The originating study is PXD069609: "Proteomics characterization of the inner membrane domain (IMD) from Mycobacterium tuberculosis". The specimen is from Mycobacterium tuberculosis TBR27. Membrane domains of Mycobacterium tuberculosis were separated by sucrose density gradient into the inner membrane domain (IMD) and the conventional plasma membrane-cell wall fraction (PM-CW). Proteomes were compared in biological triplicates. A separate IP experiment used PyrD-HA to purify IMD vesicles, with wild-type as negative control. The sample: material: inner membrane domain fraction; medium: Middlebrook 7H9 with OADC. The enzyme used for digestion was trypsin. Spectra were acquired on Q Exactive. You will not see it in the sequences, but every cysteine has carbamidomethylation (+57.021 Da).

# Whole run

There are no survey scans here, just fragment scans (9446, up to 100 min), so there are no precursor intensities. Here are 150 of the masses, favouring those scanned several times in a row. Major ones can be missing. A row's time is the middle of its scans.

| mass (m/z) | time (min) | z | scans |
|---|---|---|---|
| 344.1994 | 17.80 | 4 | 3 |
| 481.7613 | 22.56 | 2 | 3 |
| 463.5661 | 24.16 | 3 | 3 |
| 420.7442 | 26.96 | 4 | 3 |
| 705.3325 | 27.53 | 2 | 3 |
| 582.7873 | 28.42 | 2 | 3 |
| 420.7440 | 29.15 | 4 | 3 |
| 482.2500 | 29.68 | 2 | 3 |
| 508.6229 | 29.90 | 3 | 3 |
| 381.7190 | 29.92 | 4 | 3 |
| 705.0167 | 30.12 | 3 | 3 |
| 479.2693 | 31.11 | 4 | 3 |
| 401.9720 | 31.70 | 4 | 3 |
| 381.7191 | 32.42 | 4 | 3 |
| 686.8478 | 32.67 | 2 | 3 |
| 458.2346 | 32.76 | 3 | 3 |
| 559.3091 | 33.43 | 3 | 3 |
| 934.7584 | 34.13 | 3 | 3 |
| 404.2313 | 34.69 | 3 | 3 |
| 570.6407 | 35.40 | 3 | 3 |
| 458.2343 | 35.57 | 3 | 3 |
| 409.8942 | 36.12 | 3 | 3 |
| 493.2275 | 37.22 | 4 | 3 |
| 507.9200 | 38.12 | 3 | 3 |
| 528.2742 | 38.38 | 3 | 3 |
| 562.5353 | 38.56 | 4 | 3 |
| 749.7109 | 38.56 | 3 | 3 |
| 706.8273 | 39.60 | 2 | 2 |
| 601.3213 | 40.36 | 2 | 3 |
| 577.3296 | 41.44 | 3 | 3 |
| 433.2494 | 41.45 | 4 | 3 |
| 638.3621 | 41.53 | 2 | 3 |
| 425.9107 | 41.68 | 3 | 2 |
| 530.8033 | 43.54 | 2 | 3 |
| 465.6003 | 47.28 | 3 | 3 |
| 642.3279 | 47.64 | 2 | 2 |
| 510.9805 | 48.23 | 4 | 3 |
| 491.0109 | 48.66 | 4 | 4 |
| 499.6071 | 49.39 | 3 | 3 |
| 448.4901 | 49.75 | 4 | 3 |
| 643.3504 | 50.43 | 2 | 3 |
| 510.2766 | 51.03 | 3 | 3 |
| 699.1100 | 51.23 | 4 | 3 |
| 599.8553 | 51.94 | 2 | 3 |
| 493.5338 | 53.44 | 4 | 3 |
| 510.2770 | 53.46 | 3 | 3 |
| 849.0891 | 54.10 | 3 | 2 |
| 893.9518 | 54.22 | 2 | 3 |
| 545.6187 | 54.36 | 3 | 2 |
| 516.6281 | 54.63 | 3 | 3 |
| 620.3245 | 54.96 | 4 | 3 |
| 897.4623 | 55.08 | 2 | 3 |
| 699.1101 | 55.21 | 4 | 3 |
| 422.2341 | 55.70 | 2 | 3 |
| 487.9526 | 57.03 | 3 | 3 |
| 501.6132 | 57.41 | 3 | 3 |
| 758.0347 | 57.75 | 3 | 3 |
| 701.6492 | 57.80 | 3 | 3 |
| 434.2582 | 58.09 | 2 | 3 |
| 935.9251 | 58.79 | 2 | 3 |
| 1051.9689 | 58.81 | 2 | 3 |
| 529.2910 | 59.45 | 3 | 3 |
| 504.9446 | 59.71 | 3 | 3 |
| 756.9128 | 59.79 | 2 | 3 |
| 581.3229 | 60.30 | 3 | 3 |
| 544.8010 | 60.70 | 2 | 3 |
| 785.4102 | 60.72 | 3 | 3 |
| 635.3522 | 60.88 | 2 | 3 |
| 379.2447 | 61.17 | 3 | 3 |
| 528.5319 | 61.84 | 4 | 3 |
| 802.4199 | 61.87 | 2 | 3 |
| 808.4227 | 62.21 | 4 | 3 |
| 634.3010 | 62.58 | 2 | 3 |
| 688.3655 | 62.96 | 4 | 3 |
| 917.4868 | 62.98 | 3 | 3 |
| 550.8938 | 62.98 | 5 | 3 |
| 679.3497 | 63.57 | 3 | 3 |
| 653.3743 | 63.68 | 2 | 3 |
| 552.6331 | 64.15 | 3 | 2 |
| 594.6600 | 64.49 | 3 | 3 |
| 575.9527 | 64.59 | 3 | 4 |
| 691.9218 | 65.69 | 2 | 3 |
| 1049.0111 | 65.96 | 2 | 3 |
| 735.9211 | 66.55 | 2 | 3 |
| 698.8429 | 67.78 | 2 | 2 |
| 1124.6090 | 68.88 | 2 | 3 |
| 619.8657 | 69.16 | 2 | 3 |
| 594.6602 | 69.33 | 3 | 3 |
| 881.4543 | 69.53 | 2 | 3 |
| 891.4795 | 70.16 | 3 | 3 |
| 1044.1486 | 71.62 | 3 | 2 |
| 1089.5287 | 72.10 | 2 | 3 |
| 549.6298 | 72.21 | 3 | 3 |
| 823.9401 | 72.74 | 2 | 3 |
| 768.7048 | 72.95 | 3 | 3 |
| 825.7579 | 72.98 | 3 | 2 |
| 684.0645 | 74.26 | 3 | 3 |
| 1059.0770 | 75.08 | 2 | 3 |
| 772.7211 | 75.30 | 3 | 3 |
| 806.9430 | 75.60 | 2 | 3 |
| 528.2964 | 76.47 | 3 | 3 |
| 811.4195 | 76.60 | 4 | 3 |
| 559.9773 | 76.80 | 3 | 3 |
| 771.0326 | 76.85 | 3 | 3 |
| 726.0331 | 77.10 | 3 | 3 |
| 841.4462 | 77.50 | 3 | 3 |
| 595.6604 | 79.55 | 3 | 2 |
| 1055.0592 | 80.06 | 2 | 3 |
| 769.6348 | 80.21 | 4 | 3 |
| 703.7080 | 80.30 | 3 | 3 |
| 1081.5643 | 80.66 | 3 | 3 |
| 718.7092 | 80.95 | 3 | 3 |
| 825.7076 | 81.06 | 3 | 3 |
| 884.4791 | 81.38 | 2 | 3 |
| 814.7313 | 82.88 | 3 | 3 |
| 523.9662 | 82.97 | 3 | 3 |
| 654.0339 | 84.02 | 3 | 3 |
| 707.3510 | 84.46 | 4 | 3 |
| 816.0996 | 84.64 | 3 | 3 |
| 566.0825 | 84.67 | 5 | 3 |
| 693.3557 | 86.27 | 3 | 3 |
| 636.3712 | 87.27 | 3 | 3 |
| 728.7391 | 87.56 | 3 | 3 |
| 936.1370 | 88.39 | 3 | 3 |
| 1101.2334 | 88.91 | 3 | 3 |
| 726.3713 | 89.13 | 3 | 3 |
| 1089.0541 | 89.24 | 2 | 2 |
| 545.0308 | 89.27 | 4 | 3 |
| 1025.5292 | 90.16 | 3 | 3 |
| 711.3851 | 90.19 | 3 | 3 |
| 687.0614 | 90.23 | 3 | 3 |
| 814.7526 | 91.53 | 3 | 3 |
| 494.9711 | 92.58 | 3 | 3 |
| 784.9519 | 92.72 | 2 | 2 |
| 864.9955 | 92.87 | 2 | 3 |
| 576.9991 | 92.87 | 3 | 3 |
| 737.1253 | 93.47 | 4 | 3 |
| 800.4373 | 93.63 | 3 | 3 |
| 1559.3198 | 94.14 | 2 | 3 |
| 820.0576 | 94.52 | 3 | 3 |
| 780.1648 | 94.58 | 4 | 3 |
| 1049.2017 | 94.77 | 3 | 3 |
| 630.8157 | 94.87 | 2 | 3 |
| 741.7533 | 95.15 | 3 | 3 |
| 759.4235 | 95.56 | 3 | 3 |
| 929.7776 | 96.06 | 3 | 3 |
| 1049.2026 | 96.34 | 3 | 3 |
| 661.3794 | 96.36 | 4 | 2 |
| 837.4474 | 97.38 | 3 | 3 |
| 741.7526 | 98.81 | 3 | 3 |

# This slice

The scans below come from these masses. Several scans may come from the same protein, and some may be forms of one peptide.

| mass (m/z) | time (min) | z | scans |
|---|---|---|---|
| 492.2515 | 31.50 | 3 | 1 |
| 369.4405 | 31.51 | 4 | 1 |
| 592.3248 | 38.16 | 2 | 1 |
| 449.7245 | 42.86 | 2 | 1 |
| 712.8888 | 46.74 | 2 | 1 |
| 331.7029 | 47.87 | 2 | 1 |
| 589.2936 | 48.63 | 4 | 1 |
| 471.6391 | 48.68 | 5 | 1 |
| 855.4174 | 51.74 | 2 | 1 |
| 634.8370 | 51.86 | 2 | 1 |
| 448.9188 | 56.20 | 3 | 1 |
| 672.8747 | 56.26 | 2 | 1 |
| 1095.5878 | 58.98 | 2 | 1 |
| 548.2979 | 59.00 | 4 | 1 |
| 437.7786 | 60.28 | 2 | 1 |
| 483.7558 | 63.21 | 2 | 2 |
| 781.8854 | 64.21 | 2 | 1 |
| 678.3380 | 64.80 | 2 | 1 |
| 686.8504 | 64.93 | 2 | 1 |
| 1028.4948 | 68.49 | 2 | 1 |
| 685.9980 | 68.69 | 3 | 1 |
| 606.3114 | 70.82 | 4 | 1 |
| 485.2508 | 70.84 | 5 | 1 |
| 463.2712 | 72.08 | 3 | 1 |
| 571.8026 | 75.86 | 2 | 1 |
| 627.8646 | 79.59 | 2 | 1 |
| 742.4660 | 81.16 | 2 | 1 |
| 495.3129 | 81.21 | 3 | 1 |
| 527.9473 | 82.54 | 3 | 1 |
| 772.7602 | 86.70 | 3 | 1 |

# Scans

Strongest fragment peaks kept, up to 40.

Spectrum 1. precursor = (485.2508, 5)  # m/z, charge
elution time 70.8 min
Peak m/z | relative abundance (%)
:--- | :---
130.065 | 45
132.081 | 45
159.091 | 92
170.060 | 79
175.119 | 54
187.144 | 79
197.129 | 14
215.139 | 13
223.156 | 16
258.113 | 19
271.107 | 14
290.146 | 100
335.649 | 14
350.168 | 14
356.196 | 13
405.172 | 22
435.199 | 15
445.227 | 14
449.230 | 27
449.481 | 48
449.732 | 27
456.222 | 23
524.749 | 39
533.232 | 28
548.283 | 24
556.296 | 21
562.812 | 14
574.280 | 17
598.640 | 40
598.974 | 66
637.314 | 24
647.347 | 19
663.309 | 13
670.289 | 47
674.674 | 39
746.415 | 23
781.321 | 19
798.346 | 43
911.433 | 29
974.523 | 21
Fragment annotation:
y1	175.119
y2	290.146
y3	405.172
y4	533.232
y5	670.289
y5++	335.649
y6	798.346
y7	911.433
y7++	456.222
y8++	524.749
y8+++	350.168
y9++	574.280
y14+++	598.640
y16+++	674.674
y4-H2O++	258.113
y6-NH3	781.321
int. TL-CO	187.144
int. TL-H2O	197.129
int. TL	215.139
int. DYR	435.199
int. LDYR	548.283
imm. W	159.091
y14+++ iso1	598.974
Interpretation: WTLLDYRDIVVHIQHQDDR
Posterior probability: 99%
Other possibilities: none found

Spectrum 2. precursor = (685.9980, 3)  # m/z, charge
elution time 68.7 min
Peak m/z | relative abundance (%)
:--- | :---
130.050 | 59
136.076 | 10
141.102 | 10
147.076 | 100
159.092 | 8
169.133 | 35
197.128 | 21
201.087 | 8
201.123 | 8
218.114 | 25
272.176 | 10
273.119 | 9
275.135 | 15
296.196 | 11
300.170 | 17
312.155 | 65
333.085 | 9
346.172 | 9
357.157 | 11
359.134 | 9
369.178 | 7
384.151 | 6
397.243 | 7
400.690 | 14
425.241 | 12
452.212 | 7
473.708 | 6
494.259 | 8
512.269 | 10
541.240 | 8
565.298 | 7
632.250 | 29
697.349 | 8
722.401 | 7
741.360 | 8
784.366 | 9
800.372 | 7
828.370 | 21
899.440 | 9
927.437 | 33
Fragment annotation:
y1	147.076
y2	218.114
y3	275.135
y4	346.172
b2	300.170
b5	632.250
b7	828.370
b8	927.437
y1-NH3	130.050
y2-NH3	201.087
a2	272.176
a7	800.372
a8	899.440
int. PV-CO	169.133
int. PV	197.128
int. LS	201.123
int. SAN	273.119
int. PVV	296.196
int. PVD	312.155
int. GDC	333.085
int. CPV	357.157
int. WGD	359.134
int. PVDL	425.241
int. PVDLS	512.269
imm. W	159.092
Interpretation: LWGDCPVVPVDLSANSAGAQ
Posterior probability: 90%
Other possibilities: none found

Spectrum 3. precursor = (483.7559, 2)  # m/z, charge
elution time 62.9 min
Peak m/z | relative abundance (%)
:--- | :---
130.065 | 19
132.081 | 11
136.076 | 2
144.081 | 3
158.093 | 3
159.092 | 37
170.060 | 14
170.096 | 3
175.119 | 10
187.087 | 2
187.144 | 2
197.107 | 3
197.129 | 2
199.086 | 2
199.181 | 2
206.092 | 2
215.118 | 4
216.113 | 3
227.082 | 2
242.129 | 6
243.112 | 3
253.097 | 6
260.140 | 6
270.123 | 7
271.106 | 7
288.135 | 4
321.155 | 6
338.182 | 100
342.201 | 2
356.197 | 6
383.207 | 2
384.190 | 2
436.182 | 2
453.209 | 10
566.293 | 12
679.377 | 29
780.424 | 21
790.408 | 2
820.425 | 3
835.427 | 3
Fragment annotation:
y1	175.119
y2	338.182
y3	453.209
y4	566.293
y5	679.377
y6	780.424
b2	288.135
y1-NH3	158.093
y2-NH3	321.155
y3-NH3	436.182
b2-H2O	270.123
b3-H2O	383.207
a2	260.140
int. LLD	342.201
imm. Y	136.076
imm. W	159.092
Interpretation: WTLLDYR
Posterior probability: 99%
Other possibilities: none found

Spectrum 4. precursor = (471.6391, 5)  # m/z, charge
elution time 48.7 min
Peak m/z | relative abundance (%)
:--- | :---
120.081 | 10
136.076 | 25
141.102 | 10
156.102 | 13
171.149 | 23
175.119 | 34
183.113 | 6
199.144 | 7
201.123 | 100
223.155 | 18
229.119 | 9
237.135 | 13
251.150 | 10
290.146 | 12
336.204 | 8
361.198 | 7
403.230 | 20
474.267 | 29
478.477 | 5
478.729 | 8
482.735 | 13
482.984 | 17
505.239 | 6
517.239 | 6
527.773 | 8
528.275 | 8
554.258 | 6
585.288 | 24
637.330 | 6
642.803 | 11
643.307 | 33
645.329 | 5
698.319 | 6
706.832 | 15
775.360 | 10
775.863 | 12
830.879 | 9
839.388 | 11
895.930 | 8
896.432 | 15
Fragment annotation:
y1	175.119
y2	290.146
y3	403.230
y4	474.267
y5	637.330
y8++	527.773
y9++	585.288
y10++	642.803
y11++	706.832
y12++	775.360
y12+++	517.239
y13++	839.388
y14++	895.930
y15+++	643.307
b2	229.119
y11-NH3++	698.319
y13-NH3++	830.879
a2	201.123
int. VV-CO	171.149
int. VV	199.144
int. HI-CO	223.155
int. VH	237.135
int. HI	251.150
int. VVH	336.204
imm. F	120.081
imm. Y	136.076
y8++ iso1	528.275
y12++ iso1	775.863
y14++ iso1	896.432
Interpretation: DIVVHIQHQDDRNFYALDR
Posterior probability: 99%
Other possibilities: none found

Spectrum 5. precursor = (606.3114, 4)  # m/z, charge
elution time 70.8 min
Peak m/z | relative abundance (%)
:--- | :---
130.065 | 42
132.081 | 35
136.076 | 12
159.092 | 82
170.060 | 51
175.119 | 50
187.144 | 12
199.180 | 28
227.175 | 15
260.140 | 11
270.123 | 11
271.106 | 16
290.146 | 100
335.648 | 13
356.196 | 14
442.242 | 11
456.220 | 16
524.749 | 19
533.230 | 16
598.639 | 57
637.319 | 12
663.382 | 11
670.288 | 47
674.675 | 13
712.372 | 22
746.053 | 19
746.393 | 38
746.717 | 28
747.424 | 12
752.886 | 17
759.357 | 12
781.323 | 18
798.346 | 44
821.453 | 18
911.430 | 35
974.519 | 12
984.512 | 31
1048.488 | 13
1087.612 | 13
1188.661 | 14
Same neutral mass as scan 1, at another charge and at about the same time. Shared peaks include scan 1's y5, y5++, y6, y7, y7++, y8++, y14+++ and y16+++.
Fragment annotation:
y1	175.119
y2	290.146
y4	533.230
y5	670.288
y5++	335.648
y6	798.346
y7	911.430
y7++	456.220
y8	1048.488
y8++	524.749
y14+++	598.639
y16+++	674.675
y17+++	712.372
y18+++	746.053
y6-NH3	781.323
b2-H2O	270.123
a2	260.140
int. LL-CO	199.180
int. LL	227.175
imm. Y	136.076
imm. W	159.092
y18+++ iso1	746.393
y18+++ iso2	746.717
Interpretation: WTLLDYRDIVVHIQHQDDR
Posterior probability: 99%
Other possibilities: none found

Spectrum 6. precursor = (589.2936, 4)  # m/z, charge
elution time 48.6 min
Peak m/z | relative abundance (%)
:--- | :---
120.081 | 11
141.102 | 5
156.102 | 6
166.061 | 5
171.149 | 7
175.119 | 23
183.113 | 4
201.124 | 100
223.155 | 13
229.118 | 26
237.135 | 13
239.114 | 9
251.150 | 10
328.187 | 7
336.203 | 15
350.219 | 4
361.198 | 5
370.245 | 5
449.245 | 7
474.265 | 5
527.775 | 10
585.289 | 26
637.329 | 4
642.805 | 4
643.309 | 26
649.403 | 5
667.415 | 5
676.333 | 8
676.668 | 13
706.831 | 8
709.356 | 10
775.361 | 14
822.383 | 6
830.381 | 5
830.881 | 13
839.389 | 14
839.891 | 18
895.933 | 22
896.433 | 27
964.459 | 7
The same neutral mass as scan 4, in a different charge state and at about the same time. Shared peaks include that scan's y8++, y9++, y10++, y11++, y12++, y13++, y14++ and y15+++.
Fragment annotation:
y1	175.119
y4	474.265
y5	637.329
y8++	527.775
y9++	585.289
y10++	642.805
y11++	706.831
y12++	775.361
y13++	839.389
y14++	895.933
y15++	964.459
y15+++	643.309
y16+++	676.333
y17+++	709.356
b2	229.118
b3	328.187
y13-H2O++	830.381
y13-NH3++	830.881
a2	201.124
int. HI-CO	223.155
int. VH	237.135
int. HI	251.150
int. VVH	336.203
int. VHI	350.219
imm. F	120.081
y16+++ iso1	676.668
y13++ iso1	839.891
y14++ iso1	896.433
Interpretation: DIVVHIQHQDDRNFYALDR
Posterior probability: 99%
Other possibilities: none found

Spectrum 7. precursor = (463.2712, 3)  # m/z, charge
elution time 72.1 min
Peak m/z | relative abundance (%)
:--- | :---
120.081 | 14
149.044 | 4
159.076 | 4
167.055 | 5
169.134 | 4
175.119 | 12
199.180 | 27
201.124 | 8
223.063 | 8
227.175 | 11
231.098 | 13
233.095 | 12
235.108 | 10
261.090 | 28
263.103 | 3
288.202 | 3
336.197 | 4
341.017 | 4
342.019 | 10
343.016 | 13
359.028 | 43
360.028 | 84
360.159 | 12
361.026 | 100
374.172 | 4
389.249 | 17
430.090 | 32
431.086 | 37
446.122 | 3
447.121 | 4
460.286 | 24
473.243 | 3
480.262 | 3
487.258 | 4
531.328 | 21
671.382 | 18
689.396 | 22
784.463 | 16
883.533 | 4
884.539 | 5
Fragment annotation:
y1	175.119
y2	288.202
y3	389.249
y4	460.286
y5	531.328
y7	689.396
b2	227.175
b4	487.258
y7-H2O	671.382
y7-H2O++	336.197
y8-H2O	784.463
y9-H2O	883.533
a2	199.180
int. MEV	360.159
int. LME	374.172
int. LMEV	473.243
y9-H2O iso1	884.539
Interpretation: LLMEVLGTAATLR
Posterior probability: 99%
Other possibilities: none found

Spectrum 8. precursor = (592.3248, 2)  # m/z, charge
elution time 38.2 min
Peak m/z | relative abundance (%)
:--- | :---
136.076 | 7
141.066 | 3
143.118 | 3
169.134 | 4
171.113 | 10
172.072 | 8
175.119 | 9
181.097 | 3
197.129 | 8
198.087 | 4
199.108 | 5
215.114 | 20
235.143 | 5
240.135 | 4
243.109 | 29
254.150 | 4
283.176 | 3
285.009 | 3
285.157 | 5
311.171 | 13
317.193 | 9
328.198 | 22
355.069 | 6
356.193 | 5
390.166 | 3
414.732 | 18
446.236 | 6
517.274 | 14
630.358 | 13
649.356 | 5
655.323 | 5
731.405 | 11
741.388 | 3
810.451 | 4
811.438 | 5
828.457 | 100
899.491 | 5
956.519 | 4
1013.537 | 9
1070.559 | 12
Fragment annotation:
y1	175.119
y3	317.193
y4	446.236
y5	517.274
y6	630.358
y7	731.405
y8	828.457
y8++	414.732
y9	899.491
y10	956.519
y11	1013.537
y12	1070.559
b2	171.113
b4	285.157
b5	356.193
y8-H2O	810.451
y8-NH3	811.438
a2	143.118
a5	328.198
int. GGG	172.072
int. PT-H2O	181.097
int. PT	199.108
int. GGGA	243.109
Interpretation: LGGGAPTLAEAAR
Posterior probability: 99%
Other possibilities: none found

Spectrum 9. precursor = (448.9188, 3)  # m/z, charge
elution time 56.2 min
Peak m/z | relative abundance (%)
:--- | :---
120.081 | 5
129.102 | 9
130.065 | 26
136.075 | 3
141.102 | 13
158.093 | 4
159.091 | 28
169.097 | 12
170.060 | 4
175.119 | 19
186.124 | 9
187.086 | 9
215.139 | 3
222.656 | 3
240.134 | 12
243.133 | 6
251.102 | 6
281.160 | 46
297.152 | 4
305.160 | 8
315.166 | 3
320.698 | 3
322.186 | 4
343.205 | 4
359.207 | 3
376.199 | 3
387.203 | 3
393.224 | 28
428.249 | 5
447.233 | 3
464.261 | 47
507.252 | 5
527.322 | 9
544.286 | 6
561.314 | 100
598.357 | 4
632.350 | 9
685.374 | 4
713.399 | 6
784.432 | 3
Fragment annotation:
y1	175.119
y2	322.186
y3	393.224
y4	464.261
y5	561.314
y5++	281.160
y6	632.350
b2	186.124
b3	315.166
b4	428.249
b5	527.322
b6	713.399
b7	784.432
y2-NH3	305.160
y3-NH3	376.199
y4-NH3	447.233
y5-NH3	544.286
b2-NH3	169.097
b3-H2O	297.152
int. EL-CO	215.139
int. APA	240.134
int. EL	243.133
int. PAAF	387.203
imm. F	120.081
imm. W	159.091
Interpretation: GKELVWAPAAFR
Posterior probability: 99%
Other possibilities: none found

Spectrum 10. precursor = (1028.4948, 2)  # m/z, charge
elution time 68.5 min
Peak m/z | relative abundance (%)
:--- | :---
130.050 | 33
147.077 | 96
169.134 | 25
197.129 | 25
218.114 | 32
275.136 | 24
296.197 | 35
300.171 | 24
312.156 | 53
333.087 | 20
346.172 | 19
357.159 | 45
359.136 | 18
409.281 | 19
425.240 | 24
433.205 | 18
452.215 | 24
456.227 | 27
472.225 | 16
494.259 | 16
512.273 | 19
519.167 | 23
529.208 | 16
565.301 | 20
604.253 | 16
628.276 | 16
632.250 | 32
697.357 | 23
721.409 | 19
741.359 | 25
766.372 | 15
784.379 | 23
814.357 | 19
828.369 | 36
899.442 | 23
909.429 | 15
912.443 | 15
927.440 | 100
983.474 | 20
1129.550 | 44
Same neutral mass as scan 2, in a different charge state and at about the same time. Shared peaks include that scan's b2, b5, b7, b8, y1, y2, y3 and y4.
Fragment annotation:
y1	147.077
y2	218.114
y3	275.136
y4	346.172
y5	433.205
y12	1129.550
b2	300.171
b5	632.250
b7	828.369
b8	927.440
y1-NH3	130.050
b8-H2O	909.429
a5	604.253
a8	899.442
int. PV-CO	169.134
int. PV	197.129
int. PVV	296.197
int. PVD	312.156
int. GDC	333.087
int. CPV	357.159
int. WGD	359.136
int. PVDL	425.240
int. CPVV	456.227
int. PVDLS	512.273
int. WGDC	519.167
Interpretation: LWGDCPVVPVDLSANSAGAQ
Posterior probability: 99%
Other possibilities: none found

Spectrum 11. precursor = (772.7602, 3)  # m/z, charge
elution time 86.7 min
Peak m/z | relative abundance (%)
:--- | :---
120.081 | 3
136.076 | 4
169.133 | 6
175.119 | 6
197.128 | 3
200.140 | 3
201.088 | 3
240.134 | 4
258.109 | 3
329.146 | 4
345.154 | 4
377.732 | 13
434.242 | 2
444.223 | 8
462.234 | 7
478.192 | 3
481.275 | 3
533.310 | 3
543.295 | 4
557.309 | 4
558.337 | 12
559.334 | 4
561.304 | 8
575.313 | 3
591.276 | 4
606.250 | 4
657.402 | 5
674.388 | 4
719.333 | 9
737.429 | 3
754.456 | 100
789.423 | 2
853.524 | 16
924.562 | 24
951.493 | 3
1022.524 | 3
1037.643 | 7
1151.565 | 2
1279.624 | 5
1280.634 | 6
Fragment annotation:
y1	175.119
y5	558.337
y6	657.402
y7	754.456
y7++	377.732
y8	853.524
y9	924.562
y10	1037.643
b5	462.234
b6	561.304
b7	674.388
b10	951.493
b11	1022.524
b12	1151.565
b13	1279.624
y7-NH3	737.429
b3-H2O	240.134
b5-H2O	444.223
b6-H2O	543.295
a5	434.242
a6	533.310
int. VP-CO	169.133
int. VP	197.128
int. AE	201.088
int. EQ	258.109
int. AEQ	329.146
int. PVANV	481.275
imm. F	120.081
imm. Y	136.076
y5 iso1	559.334
b13 iso1	1280.634
Interpretation: VSAFGVLGGYAEQIAVPVANVVR
Posterior probability: 99%
Other possibilities: none found

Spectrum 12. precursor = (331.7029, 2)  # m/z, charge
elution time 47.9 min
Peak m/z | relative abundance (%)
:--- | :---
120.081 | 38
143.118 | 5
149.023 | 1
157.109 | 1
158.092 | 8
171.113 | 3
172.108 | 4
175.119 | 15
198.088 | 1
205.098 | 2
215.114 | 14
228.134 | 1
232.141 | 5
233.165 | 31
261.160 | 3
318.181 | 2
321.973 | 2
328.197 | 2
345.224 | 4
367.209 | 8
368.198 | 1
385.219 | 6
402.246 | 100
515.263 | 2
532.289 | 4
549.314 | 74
Fragment annotation: no assignments
Interpretation: unknown

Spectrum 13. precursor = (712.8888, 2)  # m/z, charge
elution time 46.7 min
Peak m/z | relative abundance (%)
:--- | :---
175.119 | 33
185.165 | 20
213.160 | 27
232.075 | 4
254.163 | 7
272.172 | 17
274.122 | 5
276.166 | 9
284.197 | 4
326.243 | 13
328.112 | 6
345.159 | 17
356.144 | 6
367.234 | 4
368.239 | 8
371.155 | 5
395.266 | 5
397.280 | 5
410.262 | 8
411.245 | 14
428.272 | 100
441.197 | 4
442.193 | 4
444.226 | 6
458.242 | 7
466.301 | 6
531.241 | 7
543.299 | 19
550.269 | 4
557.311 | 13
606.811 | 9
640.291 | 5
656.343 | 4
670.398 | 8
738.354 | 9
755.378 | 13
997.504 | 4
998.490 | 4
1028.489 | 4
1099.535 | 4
Fragment annotation:
y1	175.119
y3	428.272
y4	543.299
y6	755.378
y8	1028.489
y9	1099.535
y9++	550.269
y10++	606.811
y11++	656.343
b2	213.160
b3	326.243
b4	397.280
b5	557.311
b6	670.398
b9	997.504
y3-H2O	410.262
y3-NH3	411.245
y6-NH3	738.354
a2	185.165
int. AC	232.075
int. PR	254.163
int. CL	274.122
int. VLA	284.197
int. PDD	328.112
int. LAC	345.159
int. LPDD	441.197
int. VLAC	444.226
int. LACL	458.242
b9 iso1	998.490
Interpretation: IVLACLPDDPRR
Posterior probability: 99%
Other possibilities: none found

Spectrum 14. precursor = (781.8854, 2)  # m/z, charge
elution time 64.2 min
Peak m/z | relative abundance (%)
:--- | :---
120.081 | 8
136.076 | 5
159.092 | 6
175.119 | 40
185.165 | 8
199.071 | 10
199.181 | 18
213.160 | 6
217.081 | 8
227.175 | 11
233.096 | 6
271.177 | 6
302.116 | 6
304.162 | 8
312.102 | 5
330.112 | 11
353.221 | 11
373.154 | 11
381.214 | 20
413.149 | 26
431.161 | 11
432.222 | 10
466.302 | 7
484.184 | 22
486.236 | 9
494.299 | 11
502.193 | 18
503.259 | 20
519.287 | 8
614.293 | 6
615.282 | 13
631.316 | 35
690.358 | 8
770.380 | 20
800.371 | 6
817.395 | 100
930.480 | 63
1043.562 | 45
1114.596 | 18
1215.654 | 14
Fragment annotation:
y1	175.119
y2	304.162
y3	432.222
y4	503.259
y5	631.316
y6	817.395
y7	930.480
y8	1043.562
y9	1114.596
y10	1215.654
b2	217.081
y4-NH3	486.236
y5-NH3	614.293
y6-NH3	800.371
b2-H2O	199.071
b3-H2O	330.112
b4-H2O	431.161
b5-H2O	502.193
b6-H2O	615.282
int. LL-CO	199.181
int. LL	227.175
int. MT	233.096
imm. W	159.092
Interpretation: ESMTALLWQAQER
Posterior probability: 99%
Other possibilities: none found

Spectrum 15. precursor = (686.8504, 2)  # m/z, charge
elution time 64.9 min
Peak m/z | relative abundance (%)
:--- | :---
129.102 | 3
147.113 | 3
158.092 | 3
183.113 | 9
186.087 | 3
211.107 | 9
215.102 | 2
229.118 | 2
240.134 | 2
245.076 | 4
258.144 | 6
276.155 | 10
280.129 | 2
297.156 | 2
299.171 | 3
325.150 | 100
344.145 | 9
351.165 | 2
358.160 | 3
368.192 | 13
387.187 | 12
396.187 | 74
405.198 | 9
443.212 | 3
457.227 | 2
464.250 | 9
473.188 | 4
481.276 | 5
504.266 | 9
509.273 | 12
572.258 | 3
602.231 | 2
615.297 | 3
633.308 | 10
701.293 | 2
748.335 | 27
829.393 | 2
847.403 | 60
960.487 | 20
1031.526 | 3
Fragment annotation:
y1	147.113
y2	276.155
y3	405.198
y4	504.266
y5	633.308
y6	748.335
y7	847.403
y8	960.487
y9	1031.526
y1-H2O	129.102
y2-H2O	258.144
y3-H2O	387.187
y5-H2O	615.297
y7-H2O	829.393
b2-NH3	211.107
b3-NH3	325.150
b4-NH3	396.187
b5-NH3	509.273
int. NA-CO	158.092
int. NA	186.087
int. VD	215.102
int. EV	229.118
int. DE	245.076
int. NAI	299.171
int. VDE	344.145
int. EVE	358.160
int. VDEV	443.212
int. IVDE	457.227
int. DEVE	473.188
Interpretation: QVNAIVDEVEEK
Posterior probability: 99%
Other possibilities: none found

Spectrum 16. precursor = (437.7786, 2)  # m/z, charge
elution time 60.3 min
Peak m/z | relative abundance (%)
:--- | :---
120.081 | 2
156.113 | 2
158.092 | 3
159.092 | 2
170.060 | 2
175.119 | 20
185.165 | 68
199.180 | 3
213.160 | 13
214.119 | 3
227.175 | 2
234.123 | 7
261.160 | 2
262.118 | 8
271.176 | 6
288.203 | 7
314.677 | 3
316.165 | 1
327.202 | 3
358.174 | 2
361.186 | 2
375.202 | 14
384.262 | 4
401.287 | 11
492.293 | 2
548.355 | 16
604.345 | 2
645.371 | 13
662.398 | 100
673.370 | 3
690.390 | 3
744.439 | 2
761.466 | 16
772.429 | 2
Fragment annotation:
y1	175.119
y2	288.203
y3	401.287
y4	548.355
y5	662.398
y6	761.466
b2	213.160
b3	327.202
y1-NH3	158.092
y2-NH3	271.176
y3-NH3	384.262
y5-NH3	645.371
y6-NH3	744.439
a2	185.165
int. LI-CO	199.180
int. VN	214.119
int. LI	227.175
int. NF-CO	234.123
int. FL	261.160
int. NF	262.118
int. VNF	361.186
int. NFL	375.202
imm. F	120.081
Interpretation: LVNFLIR
Posterior probability: 99%
Other possibilities: none found

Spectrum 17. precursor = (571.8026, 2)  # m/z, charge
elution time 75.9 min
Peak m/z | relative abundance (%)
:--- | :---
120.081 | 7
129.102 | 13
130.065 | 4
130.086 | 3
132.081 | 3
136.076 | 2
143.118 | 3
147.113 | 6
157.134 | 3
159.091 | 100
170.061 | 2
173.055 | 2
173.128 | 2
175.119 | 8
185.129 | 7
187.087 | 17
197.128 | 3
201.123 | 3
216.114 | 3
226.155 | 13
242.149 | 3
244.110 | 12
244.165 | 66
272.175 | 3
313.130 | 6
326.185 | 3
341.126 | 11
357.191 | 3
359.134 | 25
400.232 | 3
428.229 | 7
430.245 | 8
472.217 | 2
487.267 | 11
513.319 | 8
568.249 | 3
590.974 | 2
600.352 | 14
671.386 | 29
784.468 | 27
Fragment annotation:
y1	147.113
y2	244.165
y3	430.245
y4	487.267
y5	600.352
y6	671.386
y7	784.468
b2	173.055
b3	359.134
b4	472.217
y1-H2O	129.102
y1-NH3	130.086
y2-H2O	226.155
b3-H2O	341.126
int. LA-CO	157.134
int. LA	185.129
int. GW-CO	216.114
int. ALG	242.149
int. GW	244.110
int. GWL	357.191
int. GWLA	428.229
imm. W	159.091
Interpretation: DGWLALGWPK
Posterior probability: 99%
Other possibilities: none found

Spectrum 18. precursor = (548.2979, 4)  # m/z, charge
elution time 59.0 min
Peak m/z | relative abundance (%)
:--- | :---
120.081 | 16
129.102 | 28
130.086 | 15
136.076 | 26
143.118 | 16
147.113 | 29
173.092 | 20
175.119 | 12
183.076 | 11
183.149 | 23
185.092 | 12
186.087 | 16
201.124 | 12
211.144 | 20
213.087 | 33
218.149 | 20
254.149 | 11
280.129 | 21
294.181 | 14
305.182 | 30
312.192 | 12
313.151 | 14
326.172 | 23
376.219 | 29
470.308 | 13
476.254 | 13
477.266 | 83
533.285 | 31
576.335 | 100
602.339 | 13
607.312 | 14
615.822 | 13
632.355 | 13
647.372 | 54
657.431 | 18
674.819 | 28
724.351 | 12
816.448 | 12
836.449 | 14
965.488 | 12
Fragment annotation:
y1	147.113
y2	218.149
y3	305.182
y4	376.219
y5	477.266
y6	576.335
y7	647.372
y1-H2O	129.102
y1-NH3	130.086
y2-NH3	201.124
b2-H2O	183.076
b3-H2O	280.129
b8-H2O	836.449
b9-H2O	965.488
a2	173.092
int. PL-CO	183.149
int. AN	186.087
int. PL	211.144
int. PLT-H2O	294.181
int. PLT	312.192
imm. Y	136.076
Interpretation: EAPLTVDKEYVANLAVTASAK
Posterior probability: 90%
Other possibilities: none found

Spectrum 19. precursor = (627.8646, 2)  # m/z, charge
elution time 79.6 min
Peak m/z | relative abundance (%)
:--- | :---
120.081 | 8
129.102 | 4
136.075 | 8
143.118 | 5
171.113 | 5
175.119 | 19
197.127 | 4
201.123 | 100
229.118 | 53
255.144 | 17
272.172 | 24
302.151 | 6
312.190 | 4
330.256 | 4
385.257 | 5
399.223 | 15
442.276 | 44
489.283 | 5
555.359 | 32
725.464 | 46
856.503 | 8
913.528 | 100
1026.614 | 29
Fragment annotation:
y1	175.119
y2	272.172
y3	385.257
y4	442.276
y5	555.359
y7	725.464
y8	856.503
y9	913.528
y10	1026.614
b2	229.118
b4	399.223
y2-NH3	255.144
a2	201.123
int. IG-CO	143.118
int. IG	171.113
int. IGM	302.151
Interpretation: DIIGMVALGLPR
Posterior probability: 99%
Other possibilities: none found

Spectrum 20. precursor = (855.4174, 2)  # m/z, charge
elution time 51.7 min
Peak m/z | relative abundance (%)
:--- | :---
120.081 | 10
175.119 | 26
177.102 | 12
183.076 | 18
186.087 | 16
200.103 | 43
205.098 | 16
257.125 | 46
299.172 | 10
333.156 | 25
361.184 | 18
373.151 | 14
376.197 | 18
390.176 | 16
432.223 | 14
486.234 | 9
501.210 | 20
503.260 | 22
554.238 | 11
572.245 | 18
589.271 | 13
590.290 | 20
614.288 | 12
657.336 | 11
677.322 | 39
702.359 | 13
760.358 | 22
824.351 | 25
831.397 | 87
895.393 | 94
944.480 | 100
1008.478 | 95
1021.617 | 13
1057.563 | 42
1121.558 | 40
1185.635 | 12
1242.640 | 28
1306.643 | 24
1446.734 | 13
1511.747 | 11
Fragment annotation:
y1	175.119
y3	361.184
y4	432.223
y5	503.260
y6	590.290
y7	677.322
y8	824.351
y9	895.393
y10	1008.478
y11	1121.558
y13	1306.643
b2	200.103
b3	257.125
b6	589.271
b7	702.359
y5-NH3	486.234
y8-CH4SO	760.358
y9-CH4SO	831.397
y10-CH4SO	944.480
y11-CH4SO	1057.563
y12-CH4SO	1185.635
y13-CH4SO	1242.640
y15-CH4SO	1446.734
b2-NH3	183.076
b6-NH3	572.245
int. GF-CO	177.102
int. QG	186.087
int. GF	205.098
int. GQI	299.172
int. QGF	333.156
int. QGFG	390.176
imm. F	120.081
Interpretation: AQGFGQIIAM(ox)SSAAGER
Posterior probability: 99%
Other possibilities: none found

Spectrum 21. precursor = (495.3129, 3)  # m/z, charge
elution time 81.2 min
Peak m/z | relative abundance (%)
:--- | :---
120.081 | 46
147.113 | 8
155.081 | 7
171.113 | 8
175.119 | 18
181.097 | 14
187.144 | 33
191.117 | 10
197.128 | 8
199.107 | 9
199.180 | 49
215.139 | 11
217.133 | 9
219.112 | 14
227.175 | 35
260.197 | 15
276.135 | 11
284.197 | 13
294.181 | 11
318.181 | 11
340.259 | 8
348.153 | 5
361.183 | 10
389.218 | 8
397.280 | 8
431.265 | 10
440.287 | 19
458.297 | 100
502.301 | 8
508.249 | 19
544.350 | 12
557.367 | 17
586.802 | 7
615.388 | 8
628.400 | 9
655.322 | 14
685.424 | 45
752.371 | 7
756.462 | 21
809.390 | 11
Fragment annotation:
y1	147.113
y2	260.197
y4	458.297
y5	557.367
y6	628.400
y7	685.424
y8	756.462
b2	227.175
b3	340.259
y4-H2O	440.287
a2	199.180
int. IG	171.113
int. PT-H2O	181.097
int. TL-CO	187.144
int. FA-CO	191.117
int. VP	197.128
int. PT	199.107
int. TL	215.139
int. FA	219.112
int. GFA	276.135
int. LIG	284.197
int. IGF	318.181
int. IGFA	389.218
int. LLIG	397.280
int. LIGF	431.265
imm. F	120.081
Interpretation: LLLIGFAAGAVPTLK
Posterior probability: 99%
Other possibilities: none found

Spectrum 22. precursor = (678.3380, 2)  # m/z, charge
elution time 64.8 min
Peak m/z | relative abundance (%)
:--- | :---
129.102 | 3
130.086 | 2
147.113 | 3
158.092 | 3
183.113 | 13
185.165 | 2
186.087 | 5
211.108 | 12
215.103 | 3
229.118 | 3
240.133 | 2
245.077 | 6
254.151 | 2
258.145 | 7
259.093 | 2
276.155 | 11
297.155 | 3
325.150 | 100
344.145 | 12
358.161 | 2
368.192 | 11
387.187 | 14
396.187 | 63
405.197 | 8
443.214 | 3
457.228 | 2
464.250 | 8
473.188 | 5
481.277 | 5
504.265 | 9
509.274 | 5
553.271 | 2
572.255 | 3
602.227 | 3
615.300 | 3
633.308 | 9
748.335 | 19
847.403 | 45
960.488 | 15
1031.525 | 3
Compared with scan 15, the neutral mass is about 17.02 Da lighter. Recurring here: scan 15's y2, y3, y4, y5, y6, y7, y8 and y9.
Fragment annotation:
y1	147.113
y2	276.155
y3	405.197
y4	504.265
y5	633.308
y6	748.335
y7	847.403
y8	960.488
y9	1031.525
b2	211.108
b3	325.150
b4	396.187
b5	509.274
y1-H2O	129.102
y1-NH3	130.086
y2-H2O	258.145
y3-H2O	387.187
y5-H2O	615.300
a2	183.113
a3	297.155
a4	368.192
a5	481.277
int. NA-CO	158.092
int. NA	186.087
int. VD	215.103
int. EV	229.118
int. DE	245.077
int. EE	259.093
int. VDE	344.145
int. EVE	358.161
int. VDEV	443.214
int. IVDE	457.228
int. DEVE	473.188
Interpretation: (pyro)-QVNAIVDEVEEK
Posterior probability: 99%
Other possibilities: none found

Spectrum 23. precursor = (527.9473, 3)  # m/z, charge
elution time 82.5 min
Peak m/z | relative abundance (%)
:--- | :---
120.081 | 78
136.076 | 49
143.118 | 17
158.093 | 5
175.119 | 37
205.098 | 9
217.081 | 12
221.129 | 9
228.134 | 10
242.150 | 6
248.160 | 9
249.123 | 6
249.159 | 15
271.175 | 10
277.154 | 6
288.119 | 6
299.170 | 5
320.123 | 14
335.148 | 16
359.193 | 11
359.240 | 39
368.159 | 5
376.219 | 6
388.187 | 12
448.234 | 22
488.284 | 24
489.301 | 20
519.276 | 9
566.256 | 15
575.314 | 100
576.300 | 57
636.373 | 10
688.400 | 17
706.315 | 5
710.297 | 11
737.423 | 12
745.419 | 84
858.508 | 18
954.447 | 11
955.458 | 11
Fragment annotation:
y1	175.119
y3	359.240
y4	488.284
y5	575.314
y6	688.400
y7	745.419
y8	858.508
b3	242.150
y1-NH3	158.093
y2-NH3	271.175
b7-H2O	706.315
int. GF	205.098
int. SE	217.081
int. YL-CO	249.159
int. YL	277.154
int. SEA	288.119
int. DGF	320.123
int. GFY	368.159
imm. F	120.081
imm. Y	136.076
Interpretation: AGLDGFYLGLSEALR
Posterior probability: 99%
Other possibilities: none found
Another precursor seems to contribute: LNAAEAFETFLQTK (3+), giving b2 228.134, y2 248.160, b3 299.170, y3 376.219, y4 489.301, y5 636.373, y6 737.423

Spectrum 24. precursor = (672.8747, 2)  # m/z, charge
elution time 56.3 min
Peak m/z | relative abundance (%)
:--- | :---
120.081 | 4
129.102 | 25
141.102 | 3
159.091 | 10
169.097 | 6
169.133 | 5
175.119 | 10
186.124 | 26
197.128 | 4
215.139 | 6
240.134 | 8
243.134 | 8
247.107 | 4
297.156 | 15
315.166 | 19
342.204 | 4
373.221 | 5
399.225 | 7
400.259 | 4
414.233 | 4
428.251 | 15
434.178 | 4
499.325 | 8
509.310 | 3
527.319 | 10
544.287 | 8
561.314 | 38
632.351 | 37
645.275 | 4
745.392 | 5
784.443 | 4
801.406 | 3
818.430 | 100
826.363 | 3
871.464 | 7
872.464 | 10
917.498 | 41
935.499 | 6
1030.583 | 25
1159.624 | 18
The same neutral mass as scan 9, at another charge and at about the same time. The peaks in common include that scan's b2, b3, b4, b5, y1, y5 and y6.
Fragment annotation:
y1	175.119
y5	561.314
y6	632.351
y7	818.430
y8	917.498
y9	1030.583
y10	1159.624
b2	186.124
b3	315.166
b4	428.251
b5	527.319
y5-NH3	544.287
y7-NH3	801.406
b2-NH3	169.097
b3-H2O	297.156
b5-H2O	509.310
b9-NH3	935.499
a4	400.259
a5	499.325
int. EL-CO	215.139
int. APA	240.134
int. EL	243.134
int. ELV	342.204
imm. F	120.081
imm. W	159.091
Interpretation: GKELVWAPAAFR
Posterior probability: 99%
Other possibilities: none found

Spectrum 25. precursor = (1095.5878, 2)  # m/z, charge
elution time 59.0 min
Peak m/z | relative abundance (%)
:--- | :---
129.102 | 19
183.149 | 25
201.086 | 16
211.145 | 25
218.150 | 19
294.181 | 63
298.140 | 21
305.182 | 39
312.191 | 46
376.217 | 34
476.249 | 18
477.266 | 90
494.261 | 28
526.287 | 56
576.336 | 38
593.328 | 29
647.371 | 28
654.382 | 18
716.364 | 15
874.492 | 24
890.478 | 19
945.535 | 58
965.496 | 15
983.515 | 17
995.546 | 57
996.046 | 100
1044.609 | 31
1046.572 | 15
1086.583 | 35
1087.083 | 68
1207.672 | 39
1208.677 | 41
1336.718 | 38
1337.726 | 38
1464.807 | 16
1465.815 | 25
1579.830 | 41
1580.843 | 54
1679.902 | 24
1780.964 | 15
The same neutral mass as scan 18, in a different charge state and at about the same time. Shared peaks include scan 18's y2, y3, y4, y5, y6 and y7.
Fragment annotation:
y2	218.150
y3	305.182
y4	376.217
y5	477.266
y6	576.336
y7	647.371
y9	874.492
y10	945.535
y11	1044.609
y12	1207.672
y13	1336.718
y14	1464.807
y15	1579.830
y17++	890.478
y19++	995.546
b2	201.086
b3	298.140
y1-H2O	129.102
b5-H2O	494.261
b6-H2O	593.328
b9-H2O	965.496
parent-H2O++	1086.583
parent-NH3++	1087.083
int. PL-CO	183.149
int. PL	211.145
int. PLT-H2O	294.181
int. PLT	312.191
int. PLTVD	526.287
int. PLTVDK	654.382
y19++ iso1	996.046
y12 iso1	1208.677
y13 iso1	1337.726
y14 iso1	1465.815
y15 iso1	1580.843
Interpretation: EAPLTVDKEYVANLAVTASAK
Posterior probability: 99%
Other possibilities: none found

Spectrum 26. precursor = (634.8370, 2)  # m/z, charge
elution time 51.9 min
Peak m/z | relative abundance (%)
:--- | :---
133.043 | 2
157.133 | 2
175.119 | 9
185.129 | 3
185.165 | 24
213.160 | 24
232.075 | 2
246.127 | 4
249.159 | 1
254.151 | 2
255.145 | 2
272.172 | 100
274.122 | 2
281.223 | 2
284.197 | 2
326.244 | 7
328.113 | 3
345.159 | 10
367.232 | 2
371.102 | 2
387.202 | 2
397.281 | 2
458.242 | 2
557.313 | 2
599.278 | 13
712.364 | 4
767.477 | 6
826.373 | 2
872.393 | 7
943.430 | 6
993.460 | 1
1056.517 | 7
Against scan 13, this peptide measures about 156.10 Da lighter. Shared peaks include that scan's b2, b3, b4, b5 and y1. Moved by the same mass: that scan's y3 to 272.172 (y2 here), y4 to 387.202 (y3 here), y6 to 599.278 (y5 here), y8 to 872.393 (y7 here), y9 to 943.430 (y8 here).
Fragment annotation:
y1	175.119
y2	272.172
y3	387.202
y5	599.278
y6	712.364
y7	872.393
y8	943.430
y9	1056.517
b2	213.160
b3	326.244
b4	397.281
b5	557.313
y2-NH3	255.145
a2	185.165
int. LA-CO	157.133
int. LA	185.129
int. AC	232.075
int. CL-CO	246.127
int. CL	274.122
int. VLA	284.197
int. PDD	328.113
int. LAC	345.159
int. LACL	458.242
imm. C(cam)	133.043
Interpretation: IVLACLPDDPR
Posterior probability: 99%
Other possibilities: none found

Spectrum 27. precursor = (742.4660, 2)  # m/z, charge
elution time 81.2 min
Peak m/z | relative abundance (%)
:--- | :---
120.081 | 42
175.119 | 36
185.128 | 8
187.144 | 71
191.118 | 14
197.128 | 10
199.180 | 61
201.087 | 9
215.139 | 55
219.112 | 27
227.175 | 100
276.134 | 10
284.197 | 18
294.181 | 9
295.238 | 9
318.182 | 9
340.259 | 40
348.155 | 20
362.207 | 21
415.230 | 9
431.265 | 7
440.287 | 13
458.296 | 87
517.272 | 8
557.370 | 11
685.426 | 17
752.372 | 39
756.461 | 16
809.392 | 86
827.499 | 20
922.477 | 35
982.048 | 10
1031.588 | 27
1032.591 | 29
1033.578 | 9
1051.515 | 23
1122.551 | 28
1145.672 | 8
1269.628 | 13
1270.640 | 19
The same neutral mass as scan 21, at another charge and at about the same time. Shared peaks include that scan's b2, b3, y4, y5, y7 and y8.
Fragment annotation:
y4	458.296
y5	557.370
y7	685.426
y8	756.461
y9	827.499
y11	1031.588
b2	227.175
b3	340.259
y4-H2O	440.287
a2	199.180
int. TL-CO	187.144
int. FA-CO	191.118
int. VP	197.128
int. TL	215.139
int. FA	219.112
int. GFA	276.134
int. LIG	284.197
int. IGF	318.182
int. LIGF	431.265
imm. F	120.081
y11 iso1	1032.591
y11 iso2	1033.578
Interpretation: LLLIGFAAGAVPTLK
Posterior probability: 99%
Other possibilities: none found

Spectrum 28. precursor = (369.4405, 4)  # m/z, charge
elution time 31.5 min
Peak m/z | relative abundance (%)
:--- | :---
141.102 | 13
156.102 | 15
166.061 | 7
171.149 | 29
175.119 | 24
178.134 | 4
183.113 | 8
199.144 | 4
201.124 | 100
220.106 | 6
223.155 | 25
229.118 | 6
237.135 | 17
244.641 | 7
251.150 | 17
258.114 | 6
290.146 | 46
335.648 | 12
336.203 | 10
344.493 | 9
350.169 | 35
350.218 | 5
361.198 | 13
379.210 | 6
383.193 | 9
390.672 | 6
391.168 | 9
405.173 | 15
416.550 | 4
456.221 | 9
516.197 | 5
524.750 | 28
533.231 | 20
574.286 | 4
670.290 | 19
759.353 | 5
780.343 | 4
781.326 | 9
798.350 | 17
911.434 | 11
Relative to scan 6, the neutral mass is about 879.41 Da lighter. Shared peaks include scan 6's b2 and y1. Shifted by that mass, divided by the ion's charge: that scan's y12++ to 335.648 (y5++ here), y14++ to 456.221 (y7++ here), y15++ to 524.750 (y8++ here), y15+++ to 350.169 (y8+++ here), y16+++ to 383.193 (y9+++ here).
Fragment annotation:
y1	175.119
y2	290.146
y3	405.173
y4	533.231
y5	670.290
y5++	335.648
y6	798.350
y7	911.434
y7++	456.221
y8++	524.750
y8+++	350.169
y9++	574.286
y9+++	383.193
b2	229.118
y4-H2O++	258.114
y6-H2O	780.343
y6-NH3	781.326
y6-H2O++	390.672
y6-NH3++	391.168
a2	201.124
int. VV-CO	171.149
int. VV	199.144
int. HI-CO	223.155
int. VH	237.135
int. HI	251.150
int. VVH	336.203
int. VHI	350.218
int. HIQ	379.210
Interpretation: DIVVHIQHQDDR
Posterior probability: 99%
Other possibilities: none found

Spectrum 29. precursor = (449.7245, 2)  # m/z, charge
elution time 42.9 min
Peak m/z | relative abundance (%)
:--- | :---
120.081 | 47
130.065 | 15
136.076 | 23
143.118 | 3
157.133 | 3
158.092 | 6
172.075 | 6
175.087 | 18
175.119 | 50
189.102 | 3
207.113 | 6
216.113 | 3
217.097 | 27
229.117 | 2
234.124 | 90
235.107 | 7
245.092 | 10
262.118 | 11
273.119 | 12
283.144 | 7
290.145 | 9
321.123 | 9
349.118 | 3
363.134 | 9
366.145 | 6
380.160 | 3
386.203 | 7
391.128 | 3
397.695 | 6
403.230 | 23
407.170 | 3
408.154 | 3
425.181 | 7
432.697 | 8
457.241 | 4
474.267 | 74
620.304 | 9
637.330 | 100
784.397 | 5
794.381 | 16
Against scan 6, the neutral mass is about 1455.71 Da lighter. Shared peaks include scan 6's y1, y4 and y5.
Fragment annotation:
y1	175.119
y2	290.145
y3	403.230
y4	474.267
y5	637.330
y6	784.397
b2	262.118
b3	425.181
y1-NH3	158.092
y2-NH3	273.119
y3-NH3	386.203
y4-NH3	457.241
y5-NH3	620.304
b2-NH3	245.092
b3-H2O	407.170
b3-NH3	408.154
a2	234.124
int. YA-CO	207.113
int. LD	229.117
int. YA	235.107
imm. F	120.081
imm. Y	136.076
Interpretation: NFYALDR
Posterior probability: 99%
Other possibilities: none found

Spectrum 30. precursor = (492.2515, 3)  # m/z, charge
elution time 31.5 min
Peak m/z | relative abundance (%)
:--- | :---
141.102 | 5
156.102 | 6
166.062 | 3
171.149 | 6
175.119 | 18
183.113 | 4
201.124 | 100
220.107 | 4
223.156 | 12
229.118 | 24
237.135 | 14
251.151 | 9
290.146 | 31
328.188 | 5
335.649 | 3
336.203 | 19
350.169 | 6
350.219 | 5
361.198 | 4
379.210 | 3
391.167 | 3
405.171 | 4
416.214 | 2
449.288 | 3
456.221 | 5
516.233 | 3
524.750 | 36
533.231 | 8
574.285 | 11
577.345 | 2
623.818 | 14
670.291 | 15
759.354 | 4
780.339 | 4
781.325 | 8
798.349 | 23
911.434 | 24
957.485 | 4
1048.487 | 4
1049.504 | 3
Same neutral mass as scan 28, at another charge and at about the same time. The peaks in common include that scan's y4, y5, y5++, y6, y7, y7++, y8++ and y9++.
Fragment annotation:
y1	175.119
y2	290.146
y3	405.171
y4	533.231
y5	670.291
y5++	335.649
y6	798.349
y7	911.434
y7++	456.221
y8	1048.487
y8++	524.750
y9++	574.285
y10++	623.818
y10+++	416.214
b2	229.118
b3	328.188
y6-H2O	780.339
y6-NH3	781.325
y6-NH3++	391.167
y8-NH3++	516.233
a2	201.124
int. HI-CO	223.156
int. VH	237.135
int. HI	251.151
int. VVH	336.203
int. VHI	350.219
int. HIQ	379.210
int. IVVH	449.288
y8 iso1	1049.504
Interpretation: DIVVHIQHQDDR
Posterior probability: 99%
Other possibilities: none found

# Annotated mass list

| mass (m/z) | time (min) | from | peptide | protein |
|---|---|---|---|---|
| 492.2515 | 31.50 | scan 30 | DIVVHIQHQDDR | rsfS |
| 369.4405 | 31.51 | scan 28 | DIVVHIQHQDDR | rsfS |
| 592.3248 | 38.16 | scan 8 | LGGGAPTLAEAAR | Acyltransferase (A0A045H852) |
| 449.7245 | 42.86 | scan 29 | NFYALDR | rsfS |
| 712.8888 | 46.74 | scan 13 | IVLACLPDDPRR | dprE2 |
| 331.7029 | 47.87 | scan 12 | no label | - |
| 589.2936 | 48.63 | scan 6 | DIVVHIQHQDDRNFYALDR | rsfS |
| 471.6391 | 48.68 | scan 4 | DIVVHIQHQDDRNFYALDR | rsfS |
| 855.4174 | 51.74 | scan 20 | AQGFGQIIAM(ox)SSAAGER | dprE2 |
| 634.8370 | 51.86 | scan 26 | IVLACLPDDPR | dprE2 |
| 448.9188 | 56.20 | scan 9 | GKELVWAPAAFR | dprE2 |
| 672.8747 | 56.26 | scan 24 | GKELVWAPAAFR | dprE2 |
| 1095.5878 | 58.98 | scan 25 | EAPLTVDKEYVANLAVTASAK | dprE2 |
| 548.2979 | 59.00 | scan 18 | EAPLTVDKEYVANLAVTASAK | dprE2 |
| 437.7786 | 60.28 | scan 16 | LVNFLIR | Acyltransferase (A0A045H852) |
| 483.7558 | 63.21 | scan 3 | WTLLDYR | rsfS |
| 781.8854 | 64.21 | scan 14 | ESMTALLWQAQER | Acyltransferase (A0A045H852) |
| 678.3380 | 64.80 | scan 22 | (pyro)-QVNAIVDEVEEK | rsfS |
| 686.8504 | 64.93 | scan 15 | QVNAIVDEVEEK | rsfS |
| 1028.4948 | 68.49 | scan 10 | LWGDCPVVPVDLSANSAGAQ | rsfS |
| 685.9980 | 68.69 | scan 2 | LWGDCPVVPVDLSANSAGAQ | rsfS |
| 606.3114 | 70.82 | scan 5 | WTLLDYRDIVVHIQHQDDR | rsfS |
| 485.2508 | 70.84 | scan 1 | WTLLDYRDIVVHIQHQDDR | rsfS |
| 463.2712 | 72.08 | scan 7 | LLMEVLGTAATLR | fadE26 |
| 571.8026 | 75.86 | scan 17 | DGWLALGWPK | fadE26 |
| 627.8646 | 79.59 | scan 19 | DIIGMVALGLPR | fadE26 |
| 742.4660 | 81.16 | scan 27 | LLLIGFAAGAVPTLK | acuI |
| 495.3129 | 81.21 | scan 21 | LLLIGFAAGAVPTLK | acuI |
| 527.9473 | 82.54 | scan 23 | AGLDGFYLGLSEALR | dprE2 |
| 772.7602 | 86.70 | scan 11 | VSAFGVLGGYAEQIAVPVANVVR | acuI |

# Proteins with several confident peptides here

- Scans 1, 2, 3, 4, 5, 6, 10, 15, 22, 28, 29 and 30: 7 peptides of Ribosomal silencing factor RsfS (rsfS, A0A2I7W9H7). These scans cover residues 75-86 and 105-150 of its 150 residues.
- Scans 7, 17 and 19: 3 peptides of Acyl-CoA dehydrogenase FadE26 (fadE26, I6YCA3). These scans cover residues 55-64, 340-352 and 386-397 of its 400 residues.
- Scans 8, 14 and 16: 3 peptides of Acyltransferase (plsC_5, A0A045H852). These scans cover residues 77-83, 194-206 and 220-232 of its 251 residues.
- Scans 9, 13, 18, 20, 23, 24, 25 and 26: 6 peptides of Decaprenylphosphoryl-2-keto-beta-D-erythro-pentose reductase (dprE2, P9WGS9). These scans cover residues 37-48, 136-152, 165-179 and 203-235 of its 254 residues.
- Scans 11, 21 and 27: 2 peptides of Acrylyl-CoA reductase AcuI (acuI, A0A045J1E9). These scans cover residues 84-106 and 233-247 of its 322 residues.